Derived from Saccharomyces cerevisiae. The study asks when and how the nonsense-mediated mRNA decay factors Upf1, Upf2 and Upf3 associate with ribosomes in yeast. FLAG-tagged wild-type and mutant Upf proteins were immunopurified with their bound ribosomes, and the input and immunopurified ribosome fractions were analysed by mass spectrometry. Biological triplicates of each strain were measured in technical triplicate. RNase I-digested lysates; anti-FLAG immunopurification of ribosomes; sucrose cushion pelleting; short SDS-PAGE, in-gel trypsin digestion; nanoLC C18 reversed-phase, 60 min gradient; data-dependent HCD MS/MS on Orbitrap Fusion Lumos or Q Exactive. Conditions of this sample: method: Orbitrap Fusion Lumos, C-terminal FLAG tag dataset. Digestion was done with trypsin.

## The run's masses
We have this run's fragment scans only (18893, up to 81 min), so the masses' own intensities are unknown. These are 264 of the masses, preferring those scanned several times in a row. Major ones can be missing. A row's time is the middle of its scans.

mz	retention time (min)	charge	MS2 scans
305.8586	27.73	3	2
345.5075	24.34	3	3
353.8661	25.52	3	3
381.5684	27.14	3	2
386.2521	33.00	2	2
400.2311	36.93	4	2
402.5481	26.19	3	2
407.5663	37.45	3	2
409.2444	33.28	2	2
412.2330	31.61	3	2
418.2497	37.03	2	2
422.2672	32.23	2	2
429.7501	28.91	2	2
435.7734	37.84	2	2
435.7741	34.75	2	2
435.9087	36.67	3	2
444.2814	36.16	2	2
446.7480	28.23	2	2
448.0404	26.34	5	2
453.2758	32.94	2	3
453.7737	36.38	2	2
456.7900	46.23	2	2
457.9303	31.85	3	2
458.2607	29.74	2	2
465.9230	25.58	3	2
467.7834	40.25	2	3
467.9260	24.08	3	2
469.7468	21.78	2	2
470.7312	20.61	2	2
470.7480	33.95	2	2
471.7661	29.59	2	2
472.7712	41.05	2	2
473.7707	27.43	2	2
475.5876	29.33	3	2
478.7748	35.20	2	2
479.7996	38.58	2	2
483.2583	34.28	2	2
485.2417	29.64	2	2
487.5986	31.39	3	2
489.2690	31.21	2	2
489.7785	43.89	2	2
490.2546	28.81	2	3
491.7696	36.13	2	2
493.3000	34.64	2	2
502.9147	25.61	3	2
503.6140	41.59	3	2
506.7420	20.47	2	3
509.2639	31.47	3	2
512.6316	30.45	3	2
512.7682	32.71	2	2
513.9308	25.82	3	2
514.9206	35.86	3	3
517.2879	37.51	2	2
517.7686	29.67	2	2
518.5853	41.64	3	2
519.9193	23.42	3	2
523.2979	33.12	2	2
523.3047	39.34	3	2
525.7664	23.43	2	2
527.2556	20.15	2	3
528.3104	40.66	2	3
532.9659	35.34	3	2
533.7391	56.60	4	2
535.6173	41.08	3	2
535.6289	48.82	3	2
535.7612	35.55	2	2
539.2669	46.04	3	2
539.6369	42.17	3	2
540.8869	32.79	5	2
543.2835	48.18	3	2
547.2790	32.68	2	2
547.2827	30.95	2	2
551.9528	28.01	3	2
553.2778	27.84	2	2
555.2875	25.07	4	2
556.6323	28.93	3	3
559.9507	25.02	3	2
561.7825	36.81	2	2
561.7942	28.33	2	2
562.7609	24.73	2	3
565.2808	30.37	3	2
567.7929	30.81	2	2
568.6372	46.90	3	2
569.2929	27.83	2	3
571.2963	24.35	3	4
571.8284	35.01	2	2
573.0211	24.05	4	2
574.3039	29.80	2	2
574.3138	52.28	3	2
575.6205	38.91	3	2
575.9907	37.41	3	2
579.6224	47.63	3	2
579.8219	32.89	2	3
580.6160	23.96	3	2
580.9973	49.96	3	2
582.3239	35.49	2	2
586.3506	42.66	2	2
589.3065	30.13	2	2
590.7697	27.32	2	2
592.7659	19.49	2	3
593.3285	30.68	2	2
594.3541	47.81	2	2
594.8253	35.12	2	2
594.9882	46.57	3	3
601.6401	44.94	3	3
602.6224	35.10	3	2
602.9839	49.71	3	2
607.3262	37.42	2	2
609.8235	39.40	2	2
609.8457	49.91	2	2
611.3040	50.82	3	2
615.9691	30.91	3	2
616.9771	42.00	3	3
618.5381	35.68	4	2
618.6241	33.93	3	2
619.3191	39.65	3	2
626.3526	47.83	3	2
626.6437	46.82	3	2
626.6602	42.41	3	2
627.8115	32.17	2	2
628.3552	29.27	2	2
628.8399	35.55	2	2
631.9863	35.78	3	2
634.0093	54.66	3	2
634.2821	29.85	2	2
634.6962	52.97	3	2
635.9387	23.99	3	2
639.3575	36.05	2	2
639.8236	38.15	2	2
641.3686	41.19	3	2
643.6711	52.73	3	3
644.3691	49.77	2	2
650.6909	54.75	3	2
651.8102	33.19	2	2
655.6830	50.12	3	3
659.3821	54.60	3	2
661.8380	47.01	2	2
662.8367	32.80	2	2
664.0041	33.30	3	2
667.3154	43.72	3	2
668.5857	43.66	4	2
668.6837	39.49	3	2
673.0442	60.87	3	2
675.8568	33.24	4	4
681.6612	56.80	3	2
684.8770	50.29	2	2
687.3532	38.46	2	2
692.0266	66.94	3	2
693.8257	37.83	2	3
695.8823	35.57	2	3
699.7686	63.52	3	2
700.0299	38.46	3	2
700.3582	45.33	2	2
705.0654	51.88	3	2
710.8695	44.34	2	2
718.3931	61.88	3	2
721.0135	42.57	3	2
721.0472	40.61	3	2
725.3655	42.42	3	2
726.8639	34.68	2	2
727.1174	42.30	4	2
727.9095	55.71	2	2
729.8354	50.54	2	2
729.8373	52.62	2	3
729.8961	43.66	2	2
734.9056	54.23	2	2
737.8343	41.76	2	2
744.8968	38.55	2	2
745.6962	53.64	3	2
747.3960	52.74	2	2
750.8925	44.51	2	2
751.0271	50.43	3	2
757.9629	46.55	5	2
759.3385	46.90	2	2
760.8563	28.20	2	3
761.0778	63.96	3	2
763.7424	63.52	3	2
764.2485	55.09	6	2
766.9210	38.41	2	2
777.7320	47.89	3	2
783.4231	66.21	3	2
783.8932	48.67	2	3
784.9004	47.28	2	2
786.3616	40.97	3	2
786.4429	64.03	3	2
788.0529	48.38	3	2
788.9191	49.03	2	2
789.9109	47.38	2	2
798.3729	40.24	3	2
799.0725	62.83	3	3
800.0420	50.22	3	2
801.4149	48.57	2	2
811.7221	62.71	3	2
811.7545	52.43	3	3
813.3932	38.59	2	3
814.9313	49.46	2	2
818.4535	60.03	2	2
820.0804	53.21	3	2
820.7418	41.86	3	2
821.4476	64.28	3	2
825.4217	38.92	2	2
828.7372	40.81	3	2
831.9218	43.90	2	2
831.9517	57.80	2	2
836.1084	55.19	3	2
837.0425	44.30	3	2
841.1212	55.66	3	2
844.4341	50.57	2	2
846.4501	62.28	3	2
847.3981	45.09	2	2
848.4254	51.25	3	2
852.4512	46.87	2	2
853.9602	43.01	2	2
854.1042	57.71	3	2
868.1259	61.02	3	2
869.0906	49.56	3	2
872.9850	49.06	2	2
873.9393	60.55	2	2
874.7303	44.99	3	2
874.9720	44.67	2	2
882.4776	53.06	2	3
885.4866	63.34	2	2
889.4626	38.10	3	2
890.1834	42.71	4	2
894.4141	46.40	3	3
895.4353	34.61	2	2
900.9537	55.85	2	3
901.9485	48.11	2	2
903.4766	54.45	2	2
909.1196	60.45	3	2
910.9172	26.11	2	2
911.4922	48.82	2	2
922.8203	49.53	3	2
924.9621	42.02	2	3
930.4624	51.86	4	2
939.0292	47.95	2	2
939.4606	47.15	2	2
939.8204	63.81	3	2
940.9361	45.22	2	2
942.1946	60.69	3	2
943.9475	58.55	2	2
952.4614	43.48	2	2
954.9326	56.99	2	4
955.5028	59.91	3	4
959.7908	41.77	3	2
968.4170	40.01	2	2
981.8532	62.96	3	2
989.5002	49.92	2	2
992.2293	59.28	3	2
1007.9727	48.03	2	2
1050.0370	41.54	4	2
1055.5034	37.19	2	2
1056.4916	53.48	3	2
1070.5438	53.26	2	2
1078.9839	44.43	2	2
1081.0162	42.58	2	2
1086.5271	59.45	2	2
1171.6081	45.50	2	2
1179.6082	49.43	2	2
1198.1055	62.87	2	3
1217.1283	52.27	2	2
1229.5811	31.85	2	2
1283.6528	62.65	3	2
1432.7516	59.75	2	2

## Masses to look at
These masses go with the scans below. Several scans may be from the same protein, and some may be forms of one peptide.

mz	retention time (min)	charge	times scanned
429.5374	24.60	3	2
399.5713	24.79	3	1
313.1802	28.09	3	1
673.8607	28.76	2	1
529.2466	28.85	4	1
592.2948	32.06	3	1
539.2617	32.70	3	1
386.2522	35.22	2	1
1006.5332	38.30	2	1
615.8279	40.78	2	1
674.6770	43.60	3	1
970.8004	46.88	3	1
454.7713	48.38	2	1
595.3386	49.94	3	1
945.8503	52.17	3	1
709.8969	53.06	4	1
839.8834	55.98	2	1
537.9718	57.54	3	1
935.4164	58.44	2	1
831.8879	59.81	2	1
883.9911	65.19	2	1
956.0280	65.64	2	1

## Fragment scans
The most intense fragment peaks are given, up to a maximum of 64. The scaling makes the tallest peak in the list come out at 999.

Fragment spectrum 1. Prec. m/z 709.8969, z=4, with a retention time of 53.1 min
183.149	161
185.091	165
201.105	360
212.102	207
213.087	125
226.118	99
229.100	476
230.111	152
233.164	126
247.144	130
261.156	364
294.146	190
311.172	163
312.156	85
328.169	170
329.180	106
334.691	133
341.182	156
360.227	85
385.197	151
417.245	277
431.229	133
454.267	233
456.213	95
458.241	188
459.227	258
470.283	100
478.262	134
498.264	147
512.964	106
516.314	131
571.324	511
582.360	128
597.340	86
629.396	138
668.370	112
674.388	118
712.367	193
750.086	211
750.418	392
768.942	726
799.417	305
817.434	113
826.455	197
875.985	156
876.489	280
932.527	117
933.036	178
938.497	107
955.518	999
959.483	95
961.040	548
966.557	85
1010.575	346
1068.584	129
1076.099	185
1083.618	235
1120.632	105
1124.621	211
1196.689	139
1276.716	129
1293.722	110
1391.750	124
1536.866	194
Explained peaks: 201.105 internal-PM-CO; 212.102 b2-H2O; 213.087 b2-NH3; 229.100 internal-PM; 230.111 b2; 247.144 internal-VF; 261.156 y2; 311.172 b3-H2O; 312.156 b3-NH3; 328.169 internal-PMV; 329.180 b3; 341.182 internal-PDK; 360.227 y3; 417.245 y4; 454.267 internal-PDKL; 458.241 b4-H2O; 459.227 b4-NH3; 478.262 y9++; 512.964 y14+++; 516.314 y5; 571.324 b5-H2O; 582.360 internal-PDKLK; 597.340 internal-PMVGLV; 629.396 y6; 668.370 b6-H2O; 750.086 y21+++; 750.418 y21+++ 13C; 768.942 y14++; 799.417 b7-H2O; 817.434 b7; 826.455 y15++; 875.985 y16++; 876.489 y16++ 13C; 932.527 y17++; 933.036 y17++ 13C; 938.497 y9-NH3; 955.518 y9; 961.040 y18++; 1010.575 y19++; 1068.584 b10-H2O; 1076.099 y20++; 1083.618 y10; 1124.621 y21++; 1196.689 y11; 1536.866 y14
Matches:
  QTVFLPMVGLVDPDKLKPNDLVGVNK, probability 0.99

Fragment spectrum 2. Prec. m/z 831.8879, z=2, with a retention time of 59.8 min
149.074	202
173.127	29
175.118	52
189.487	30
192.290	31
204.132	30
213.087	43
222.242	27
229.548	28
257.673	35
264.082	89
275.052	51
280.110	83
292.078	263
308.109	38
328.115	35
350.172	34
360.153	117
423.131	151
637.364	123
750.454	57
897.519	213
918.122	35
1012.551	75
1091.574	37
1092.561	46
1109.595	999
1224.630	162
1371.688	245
Explained peaks: 175.118 y1; 213.087 internal-DP; 264.082 a2; 292.078 b2; 328.115 internal-DPD; 350.172 internal-SYV; 360.153 internal-FDP; 423.131 internal-C[Carbamidomethyl]FD; 637.364 y5; 750.454 y6; 897.519 y7; 1012.551 y8; 1091.574 y9-H2O; 1092.561 y9-NH3; 1109.595 y9; 1224.630 y10; 1371.688 y11
Matches:
  MC[Carbamidomethyl]FDPDFISYVLR, probability 0.99

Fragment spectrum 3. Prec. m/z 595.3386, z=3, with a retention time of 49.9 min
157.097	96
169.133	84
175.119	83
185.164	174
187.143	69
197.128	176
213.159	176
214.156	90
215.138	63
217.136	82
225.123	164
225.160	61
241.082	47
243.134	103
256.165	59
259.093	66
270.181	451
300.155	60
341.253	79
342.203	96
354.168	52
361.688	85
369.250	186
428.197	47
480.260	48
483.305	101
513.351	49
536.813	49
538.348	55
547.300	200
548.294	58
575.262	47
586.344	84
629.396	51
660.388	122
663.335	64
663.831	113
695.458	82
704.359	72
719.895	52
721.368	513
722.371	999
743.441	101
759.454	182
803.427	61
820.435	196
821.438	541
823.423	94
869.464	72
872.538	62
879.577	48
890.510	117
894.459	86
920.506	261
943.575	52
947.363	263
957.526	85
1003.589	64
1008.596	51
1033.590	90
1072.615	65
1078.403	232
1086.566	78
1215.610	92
Explained peaks: 175.119 y1; 214.156 a2; 225.123 b2-NH3; 354.168 b3-NH3; 483.305 y4-CH4SO; 536.813 y9++; 547.300 y4; 586.344 y10++; 660.388 y5; 695.458 y6-CH4SO; 759.454 y6; 823.423 b7-H2O; 872.538 y7; 879.577 y8-CH4SO; 894.459 b8-H2O; 943.575 y8; 1072.615 y9
Matches:
  QIEELVEAIVLPM[Oxidation]KR, probability 0.99

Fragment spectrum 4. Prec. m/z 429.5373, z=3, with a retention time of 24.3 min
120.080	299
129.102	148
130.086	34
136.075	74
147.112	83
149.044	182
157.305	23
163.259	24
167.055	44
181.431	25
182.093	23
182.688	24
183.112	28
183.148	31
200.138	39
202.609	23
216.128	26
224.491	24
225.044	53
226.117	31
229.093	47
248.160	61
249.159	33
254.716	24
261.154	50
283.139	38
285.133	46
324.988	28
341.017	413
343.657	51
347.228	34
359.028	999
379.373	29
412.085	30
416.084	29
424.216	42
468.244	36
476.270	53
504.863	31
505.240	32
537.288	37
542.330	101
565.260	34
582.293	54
Explained peaks: 129.102 y1-H2O; 130.086 y1-NH3; 147.112 y1; 226.117 b2-NH3
Matches:
  KNDWIHEC[Carbamidomethyl]GK, probability 0.30

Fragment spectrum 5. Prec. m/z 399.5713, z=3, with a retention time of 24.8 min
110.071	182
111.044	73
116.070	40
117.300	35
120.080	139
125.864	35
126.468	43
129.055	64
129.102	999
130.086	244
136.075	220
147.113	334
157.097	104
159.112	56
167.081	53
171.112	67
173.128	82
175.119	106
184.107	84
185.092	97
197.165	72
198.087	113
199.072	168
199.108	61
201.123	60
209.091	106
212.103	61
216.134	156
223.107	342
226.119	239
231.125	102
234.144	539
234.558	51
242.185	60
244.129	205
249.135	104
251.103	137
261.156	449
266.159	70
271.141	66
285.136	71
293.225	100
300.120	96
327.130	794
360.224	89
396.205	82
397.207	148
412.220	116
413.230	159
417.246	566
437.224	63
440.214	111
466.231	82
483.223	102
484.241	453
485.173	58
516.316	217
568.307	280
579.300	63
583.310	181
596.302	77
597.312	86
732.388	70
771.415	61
Relative to scan 1, this peptide measures about 1639.87 Da lighter. Recurring here: that scan's y2, y3, y4 and y5.
Explained peaks: 129.102 y1-H2O; 130.086 y1-NH3; 147.113 y1; 242.185 b2; 244.129 y2-NH3; 261.156 y2; 271.141 internal-GVN; 327.130 internal-PND; 360.224 y3; 417.246 y4; 440.214 internal-PNDL; 516.316 y5; 568.307 b5; 596.302 internal-PNDLVG
Matches:
  LKPNDLVGVNK, probability 0.99

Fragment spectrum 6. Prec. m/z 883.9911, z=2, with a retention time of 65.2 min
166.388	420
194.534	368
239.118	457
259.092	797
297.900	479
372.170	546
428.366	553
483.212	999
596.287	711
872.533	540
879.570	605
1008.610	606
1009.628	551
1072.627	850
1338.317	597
Explained peaks: 483.212 b4; 596.287 b5; 872.533 y7; 1072.627 y9
Matches:
  [Gln->pyro-Glu]-QIEELVEAIVLPM[Oxidation]KR, probability 0.90

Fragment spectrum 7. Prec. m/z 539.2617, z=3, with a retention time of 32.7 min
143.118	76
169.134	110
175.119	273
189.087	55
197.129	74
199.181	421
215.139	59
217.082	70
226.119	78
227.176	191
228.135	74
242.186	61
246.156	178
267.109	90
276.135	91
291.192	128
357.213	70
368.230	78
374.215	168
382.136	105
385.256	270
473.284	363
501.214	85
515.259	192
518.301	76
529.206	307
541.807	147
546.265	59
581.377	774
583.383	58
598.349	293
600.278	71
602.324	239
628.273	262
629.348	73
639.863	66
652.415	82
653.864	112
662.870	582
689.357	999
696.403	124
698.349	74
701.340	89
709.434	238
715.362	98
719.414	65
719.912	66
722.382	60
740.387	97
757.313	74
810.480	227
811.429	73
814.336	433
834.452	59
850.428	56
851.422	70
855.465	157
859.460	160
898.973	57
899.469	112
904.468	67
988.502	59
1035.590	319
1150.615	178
Explained peaks: 175.119 y1; 246.156 y2; 267.109 b2; 374.215 y3; 382.136 b3; 473.284 y4; 529.206 b4; 600.278 a5; 602.324 y5; 628.273 b5; 689.357 y6; 757.313 b6; 814.336 b7; 859.460 y8; 988.502 y9
Matches:
  HEDFVEGISEVQAR, probability 0.99

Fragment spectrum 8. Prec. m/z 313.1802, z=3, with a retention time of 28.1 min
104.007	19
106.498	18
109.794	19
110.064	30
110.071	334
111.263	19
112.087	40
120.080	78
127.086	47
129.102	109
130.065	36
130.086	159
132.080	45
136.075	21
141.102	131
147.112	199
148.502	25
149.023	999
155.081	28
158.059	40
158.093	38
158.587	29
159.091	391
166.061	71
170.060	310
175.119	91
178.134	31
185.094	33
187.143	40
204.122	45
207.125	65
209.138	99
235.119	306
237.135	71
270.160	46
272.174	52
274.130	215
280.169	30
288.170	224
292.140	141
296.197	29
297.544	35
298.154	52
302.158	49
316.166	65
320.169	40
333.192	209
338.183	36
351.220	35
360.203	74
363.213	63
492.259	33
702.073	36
Explained peaks: 110.071 immonium H; 127.086 a2; 129.102 y1-H2O; 130.086 y1-NH3; 147.112 y1; 155.081 b2; 158.587 y2-NH3++; 159.091 immonium W; 274.130 b3-H2O; 292.140 b3; 316.166 y2-NH3; 320.169 internal-HVT-H2O; 333.192 y2; 338.183 internal-HVT; 492.259 b5
Matches:
  GPHVTLWK, probability 0.98

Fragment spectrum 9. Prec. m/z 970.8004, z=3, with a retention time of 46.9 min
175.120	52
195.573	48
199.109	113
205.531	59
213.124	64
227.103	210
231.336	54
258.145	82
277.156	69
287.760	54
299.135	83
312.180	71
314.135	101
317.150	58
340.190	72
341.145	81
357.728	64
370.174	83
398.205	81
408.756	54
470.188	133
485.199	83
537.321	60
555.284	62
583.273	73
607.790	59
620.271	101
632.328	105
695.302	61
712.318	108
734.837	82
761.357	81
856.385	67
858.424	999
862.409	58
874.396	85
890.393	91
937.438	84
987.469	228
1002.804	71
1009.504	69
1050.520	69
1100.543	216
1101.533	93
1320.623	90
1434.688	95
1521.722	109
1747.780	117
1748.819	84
Explained peaks: 199.109 internal-PE-CO; 227.103 internal-PE; 258.145 b3; 277.156 internal-YL; 314.135 internal-PES; 317.150 internal-SSAA; 340.190 internal-LPE; 341.145 internal-PEN; 398.205 b5-H2O; 470.188 internal-EPEN; 485.199 internal-PESNG; 583.273 internal-PENEL; 632.328 y5; 712.318 internal-PENELE; 761.357 y6; 858.424 y7; 874.396 y15++; 937.438 b10; 987.469 y8; 1050.520 b11; 1100.543 y9; 1320.623 y11; 1434.688 y12; 1521.722 y13; 1747.780 y15
Matches:
  AVSSAAATDYLLPESNGYLEPENELEK, probability 0.90

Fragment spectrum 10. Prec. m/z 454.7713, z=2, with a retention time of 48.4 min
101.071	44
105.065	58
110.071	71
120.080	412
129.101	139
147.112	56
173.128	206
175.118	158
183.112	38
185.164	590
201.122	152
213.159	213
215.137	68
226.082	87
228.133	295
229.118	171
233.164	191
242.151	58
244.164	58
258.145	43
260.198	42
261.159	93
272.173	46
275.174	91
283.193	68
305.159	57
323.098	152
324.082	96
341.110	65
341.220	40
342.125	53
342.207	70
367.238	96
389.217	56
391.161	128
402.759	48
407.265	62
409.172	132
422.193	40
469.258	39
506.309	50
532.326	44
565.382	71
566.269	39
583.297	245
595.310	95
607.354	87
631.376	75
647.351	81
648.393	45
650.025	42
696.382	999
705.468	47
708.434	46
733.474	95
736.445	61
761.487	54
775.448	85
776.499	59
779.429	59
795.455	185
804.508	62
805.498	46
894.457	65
Explained peaks: 120.080 immonium F; 175.118 y1; 185.164 a2; 213.159 b2; 228.133 internal-LN; 305.159 y2-NH3; 469.258 y3; 566.269 y4-NH3; 583.297 y4; 696.382 y5; 795.455 y6
Matches:
  LVLNFFR, probability 0.99

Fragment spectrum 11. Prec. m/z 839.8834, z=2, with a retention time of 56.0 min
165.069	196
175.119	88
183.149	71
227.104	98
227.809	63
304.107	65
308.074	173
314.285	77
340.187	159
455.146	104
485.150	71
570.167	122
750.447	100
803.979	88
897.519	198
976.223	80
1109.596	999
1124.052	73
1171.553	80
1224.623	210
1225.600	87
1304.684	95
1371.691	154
Compared with scan 2, this peptide measures about 15.99 Da heavier. The peaks in common include scan 2's y1, y6, y7, y9, y10 and y11. Shifted by that mass: that scan's b2 to 308.074.
Explained peaks: 175.119 y1; 308.074 b2; 455.146 b3; 570.167 b4; 750.447 y6; 897.519 y7; 1109.596 y9; 1224.623 y10; 1371.691 y11
Matches:
  M[Oxidation]C[Carbamidomethyl]FDPDFISYVLR, probability 0.99

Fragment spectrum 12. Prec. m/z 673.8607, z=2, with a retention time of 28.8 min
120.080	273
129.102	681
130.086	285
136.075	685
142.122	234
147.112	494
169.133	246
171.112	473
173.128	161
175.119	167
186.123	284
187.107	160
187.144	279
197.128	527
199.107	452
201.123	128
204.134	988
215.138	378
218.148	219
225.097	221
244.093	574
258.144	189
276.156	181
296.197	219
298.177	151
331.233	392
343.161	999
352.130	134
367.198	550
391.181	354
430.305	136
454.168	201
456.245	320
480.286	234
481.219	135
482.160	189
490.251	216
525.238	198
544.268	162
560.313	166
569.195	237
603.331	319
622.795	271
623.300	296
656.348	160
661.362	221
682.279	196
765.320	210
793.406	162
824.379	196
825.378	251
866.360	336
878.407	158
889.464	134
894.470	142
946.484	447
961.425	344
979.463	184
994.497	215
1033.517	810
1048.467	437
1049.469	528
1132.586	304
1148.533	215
Explained peaks: 129.102 y1-H2O; 130.086 y1-NH3; 147.112 y1; 187.144 a2; 197.128 b2-H2O; 215.138 b2; 258.144 y2-H2O; 276.156 y2; 296.197 b3-H2O; 391.181 y3; 490.251 y4; 603.331 y5; 889.464 y8; 946.484 y9; 1033.517 y10; 1132.586 y11
Matches:
  LTVSGSQALVDEK, probability 0.99

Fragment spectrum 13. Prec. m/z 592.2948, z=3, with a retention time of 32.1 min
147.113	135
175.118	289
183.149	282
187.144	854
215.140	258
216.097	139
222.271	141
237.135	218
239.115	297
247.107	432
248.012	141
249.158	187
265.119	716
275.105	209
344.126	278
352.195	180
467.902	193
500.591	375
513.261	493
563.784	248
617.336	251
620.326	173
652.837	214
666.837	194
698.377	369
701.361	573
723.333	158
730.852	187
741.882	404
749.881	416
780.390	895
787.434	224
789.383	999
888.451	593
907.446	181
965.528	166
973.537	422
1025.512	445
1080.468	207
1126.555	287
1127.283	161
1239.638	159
Explained peaks: 175.118 y1; 187.144 internal-IT-CO; 215.140 internal-IT; 216.097 internal-TN; 237.135 internal-HV; 239.115 internal-TH; 265.119 a2; 275.105 b2-H2O; 352.195 internal-ITH; 513.261 y9++; 563.784 y10++; 617.336 y5; 620.326 y11++; 698.377 y13++; 741.882 y14++; 789.383 y7; 888.451 y8; 1025.512 y9; 1126.555 y10; 1239.638 y11
Matches:
  EYSGVITHVGDNLTNR, probability 0.99

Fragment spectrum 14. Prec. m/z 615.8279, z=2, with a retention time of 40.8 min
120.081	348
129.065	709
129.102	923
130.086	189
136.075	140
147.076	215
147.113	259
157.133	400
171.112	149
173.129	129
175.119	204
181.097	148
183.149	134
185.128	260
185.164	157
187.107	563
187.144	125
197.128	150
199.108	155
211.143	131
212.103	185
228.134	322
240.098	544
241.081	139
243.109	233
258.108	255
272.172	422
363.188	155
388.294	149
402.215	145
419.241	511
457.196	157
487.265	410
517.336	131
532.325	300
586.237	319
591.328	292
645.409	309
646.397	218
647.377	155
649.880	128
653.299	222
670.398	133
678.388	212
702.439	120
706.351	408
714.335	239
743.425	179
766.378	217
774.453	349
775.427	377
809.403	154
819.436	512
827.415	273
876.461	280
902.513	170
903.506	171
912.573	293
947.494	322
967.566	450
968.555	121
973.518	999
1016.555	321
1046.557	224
Explained peaks: 120.081 immonium F; 175.119 y1; 187.107 a2; 272.172 y2; 402.215 y3-NH3; 419.241 y3; 532.325 y4; 645.409 y5; 774.453 y6; 902.513 y7; 1016.555 y8
Matches:
  DVNQELLFPR, probability 0.99

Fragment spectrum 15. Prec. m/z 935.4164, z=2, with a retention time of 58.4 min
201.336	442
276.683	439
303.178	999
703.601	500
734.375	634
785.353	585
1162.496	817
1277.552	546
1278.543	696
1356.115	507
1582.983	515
Explained peaks: 303.178 y2; 785.353 y6; 1162.496 y9; 1277.552 y10
Matches:
  SASSFLDTFEGYFDQR, probability 0.90

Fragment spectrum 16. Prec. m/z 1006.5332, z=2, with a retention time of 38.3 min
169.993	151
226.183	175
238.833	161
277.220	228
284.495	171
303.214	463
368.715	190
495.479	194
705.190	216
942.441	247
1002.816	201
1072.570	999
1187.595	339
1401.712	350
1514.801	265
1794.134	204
Explained peaks: 303.214 y2; 1072.570 y10; 1187.595 y11; 1401.712 y13; 1514.801 y14
Matches:
  LPADTITLDPNSIGSVDKR, probability 0.90

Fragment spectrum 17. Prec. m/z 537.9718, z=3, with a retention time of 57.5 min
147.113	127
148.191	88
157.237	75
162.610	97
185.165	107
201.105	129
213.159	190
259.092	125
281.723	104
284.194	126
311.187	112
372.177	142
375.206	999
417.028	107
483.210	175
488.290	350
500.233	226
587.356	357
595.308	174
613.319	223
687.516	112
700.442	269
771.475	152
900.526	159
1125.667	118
Against scan 3, the neutral mass is about 172.10 Da lighter. Shifted by that mass: that scan's y4 to 375.206 (y3 here), y5 to 488.290 (y4 here), y6 to 587.356 (y5 here), y7 to 700.442 (y6 here), y8 to 771.475 (y7 here).
Explained peaks: 147.113 y1; 185.165 internal-LV-CO; 213.159 internal-LV; 259.092 internal-EE; 284.194 internal-AIV; 372.177 internal-IEE; 375.206 y3; 483.210 b4-NH3; 488.290 y4; 500.233 b4; 587.356 y5; 595.308 b5-H2O; 613.319 b5; 700.442 y6; 771.475 y7; 900.526 y8
Matches:
  QIEELVEAIVLPMK, probability 0.99

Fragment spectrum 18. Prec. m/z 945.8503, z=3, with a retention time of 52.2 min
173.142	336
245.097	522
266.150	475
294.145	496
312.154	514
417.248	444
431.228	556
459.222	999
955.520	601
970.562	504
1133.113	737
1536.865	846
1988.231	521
Against scan 1, this peptide measures about 1.03 Da lighter. The peaks in common include scan 1's y4, y9 and y14.
Explained peaks: 245.097 internal-PM[Oxidation]; 294.145 b3-H2O; 312.154 b3; 417.248 y4; 431.228 a4; 459.222 b4; 955.520 y9; 1536.865 y14
Matches:
  [Gln->pyro-Glu]-QTVFLPM[Oxidation]VGLVDPDKLKPNDLVGVNK, probability 0.60

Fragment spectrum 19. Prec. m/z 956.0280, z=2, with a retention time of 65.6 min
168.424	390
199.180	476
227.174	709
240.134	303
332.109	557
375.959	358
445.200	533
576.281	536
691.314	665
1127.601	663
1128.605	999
Explained peaks: 199.180 a2; 227.174 b2; 332.109 internal-TDD; 576.281 y4; 691.314 y5; 1127.601 y9
Matches:
  ILTDDLLPILIDWENK, probability 0.90

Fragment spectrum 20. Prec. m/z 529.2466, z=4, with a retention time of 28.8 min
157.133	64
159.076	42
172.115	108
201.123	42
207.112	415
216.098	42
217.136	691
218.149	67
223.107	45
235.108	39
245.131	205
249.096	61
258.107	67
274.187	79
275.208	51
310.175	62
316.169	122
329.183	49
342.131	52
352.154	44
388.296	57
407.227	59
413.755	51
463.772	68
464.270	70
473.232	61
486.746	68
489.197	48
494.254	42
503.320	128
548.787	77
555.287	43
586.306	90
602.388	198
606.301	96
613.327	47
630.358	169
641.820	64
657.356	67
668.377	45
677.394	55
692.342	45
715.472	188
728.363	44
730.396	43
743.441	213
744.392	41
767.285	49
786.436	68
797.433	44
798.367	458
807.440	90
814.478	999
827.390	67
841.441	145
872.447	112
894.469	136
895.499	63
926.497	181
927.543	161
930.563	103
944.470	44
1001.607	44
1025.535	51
Explained peaks: 207.112 a2; 235.108 b2; 310.175 y2; 548.787 y9++; 606.301 y10++; 641.820 y11++; 692.342 y12++; 798.367 y6; 1025.535 y8
Matches:
  SFQHC[Carbamidomethyl]ATADAVKPDEFYK, probability 0.90

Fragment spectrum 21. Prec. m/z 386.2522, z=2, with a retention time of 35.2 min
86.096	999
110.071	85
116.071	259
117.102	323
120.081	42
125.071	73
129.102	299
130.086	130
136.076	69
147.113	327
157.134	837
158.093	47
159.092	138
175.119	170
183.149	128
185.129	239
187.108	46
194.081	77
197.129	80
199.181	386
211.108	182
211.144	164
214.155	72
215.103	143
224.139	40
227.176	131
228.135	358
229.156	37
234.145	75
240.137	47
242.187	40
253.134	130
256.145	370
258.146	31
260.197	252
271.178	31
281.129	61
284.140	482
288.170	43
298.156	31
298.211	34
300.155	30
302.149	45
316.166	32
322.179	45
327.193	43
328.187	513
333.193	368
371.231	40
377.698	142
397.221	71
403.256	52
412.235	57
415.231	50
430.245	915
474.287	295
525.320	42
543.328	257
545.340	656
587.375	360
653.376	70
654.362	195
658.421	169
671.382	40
Explained peaks: 86.096 immonium L/I; 129.102 y1-H2O; 130.086 y1-NH3; 147.113 y1; 157.134 a2; 185.129 b2; 242.187 y2-H2O; 260.197 y2; 298.211 b3; 300.155 internal-ALD; 328.187 internal-LDV; 474.287 y4; 587.375 y5; 658.421 y6
Matches:
  LALDVIK, probability 0.98

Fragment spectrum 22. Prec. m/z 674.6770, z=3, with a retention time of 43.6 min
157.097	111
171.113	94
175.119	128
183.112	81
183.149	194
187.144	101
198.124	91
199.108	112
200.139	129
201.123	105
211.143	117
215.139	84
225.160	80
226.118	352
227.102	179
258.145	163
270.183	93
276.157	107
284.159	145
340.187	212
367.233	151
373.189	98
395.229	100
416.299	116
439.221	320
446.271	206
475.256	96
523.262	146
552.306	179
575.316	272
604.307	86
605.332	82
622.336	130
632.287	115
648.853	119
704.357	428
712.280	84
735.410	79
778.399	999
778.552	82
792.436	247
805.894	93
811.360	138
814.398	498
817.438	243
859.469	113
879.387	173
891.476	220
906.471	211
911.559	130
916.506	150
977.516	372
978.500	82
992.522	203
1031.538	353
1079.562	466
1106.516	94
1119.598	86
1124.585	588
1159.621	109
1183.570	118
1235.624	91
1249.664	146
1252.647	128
Explained peaks: 175.119 y1; 367.233 a4; 395.229 b4; 446.271 y4; 575.316 y5; 648.853 y11++; 704.357 y6; 805.894 y14-NH3++; 814.398 y14++; 817.438 y7; 916.506 y8; 1031.538 y9; 1106.516 b10; 1159.621 y10
Matches:
  [Gln->pyro-Glu]-QGLISEDHKDVIEEALSR, probability 0.99

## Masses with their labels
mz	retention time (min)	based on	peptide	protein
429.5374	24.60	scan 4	KNDWIHEC[Carbamidomethyl]GK (only a guess)	AST2, if the peptide is right
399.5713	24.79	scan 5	LKPNDLVGVNK	RPT5
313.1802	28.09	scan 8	GPHVTLWK	UTP7
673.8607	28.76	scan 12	LTVSGSQALVDEK	TOF1
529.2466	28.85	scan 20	SFQHC[Carbamidomethyl]ATADAVKPDEFYK	UBP3
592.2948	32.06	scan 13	EYSGVITHVGDNLTNR	AST2
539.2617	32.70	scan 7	HEDFVEGISEVQAR	RPT5
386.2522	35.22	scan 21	LALDVIK	TOF1
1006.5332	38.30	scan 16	LPADTITLDPNSIGSVDKR	UTP7
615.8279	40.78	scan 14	DVNQELLFPR	TOF1
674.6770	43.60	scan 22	[Gln->pyro-Glu]-QGLISEDHKDVIEEALSR	UTP7
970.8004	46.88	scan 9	AVSSAAATDYLLPESNGYLEPENELEK	UTP7
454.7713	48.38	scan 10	LVLNFFR	TOF1
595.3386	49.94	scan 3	QIEELVEAIVLPM[Oxidation]KR	RPT5
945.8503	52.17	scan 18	[Gln->pyro-Glu]-QTVFLPM[Oxidation]VGLVDPDKLKPNDLVGVNK (uncertain)	RPT5, if the peptide is right
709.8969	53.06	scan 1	QTVFLPMVGLVDPDKLKPNDLVGVNK	RPT5
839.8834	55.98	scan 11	M[Oxidation]C[Carbamidomethyl]FDPDFISYVLR	UBP3
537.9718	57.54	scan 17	QIEELVEAIVLPMK	RPT5
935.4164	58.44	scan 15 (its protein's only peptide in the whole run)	SASSFLDTFEGYFDQR	ORC2 (rests on one peptide)
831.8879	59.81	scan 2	MC[Carbamidomethyl]FDPDFISYVLR	UBP3
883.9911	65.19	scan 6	[Gln->pyro-Glu]-QIEELVEAIVLPM[Oxidation]KR	RPT5
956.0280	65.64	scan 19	ILTDDLLPILIDWENK	TOF1

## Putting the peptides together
- Scans 1, 3, 5, 6, 7 and 17: 5 peptides of 26S proteasome regulatory subunit 6A (RPT5, P33297). These scans cover residues 125-150, 189-203 and 412-425 of its 434 residues. Scan 18 may belong here too.
- Scans 2, 11 and 20: 2 peptides of Ubiquitin carboxyl-terminal hydrolase 3 (UBP3, Q01477). These scans cover residues 432-444 and 550-567 of its 912 residues.
- Scans 8, 9, 16 and 22: 4 peptides of U3 small nucleolar RNA-associated protein 7 (UTP7, P40055). These scans cover residues 56-82, 335-342, 437-455 and 535-552 of its 554 residues.
- Scans 10, 12, 14, 19 and 21: 5 peptides of Topoisomerase 1-associated factor 1 (TOF1, P53840). These scans cover residues 83-98, 182-188, 204-210, 296-305 and 374-386 of its 1238 residues.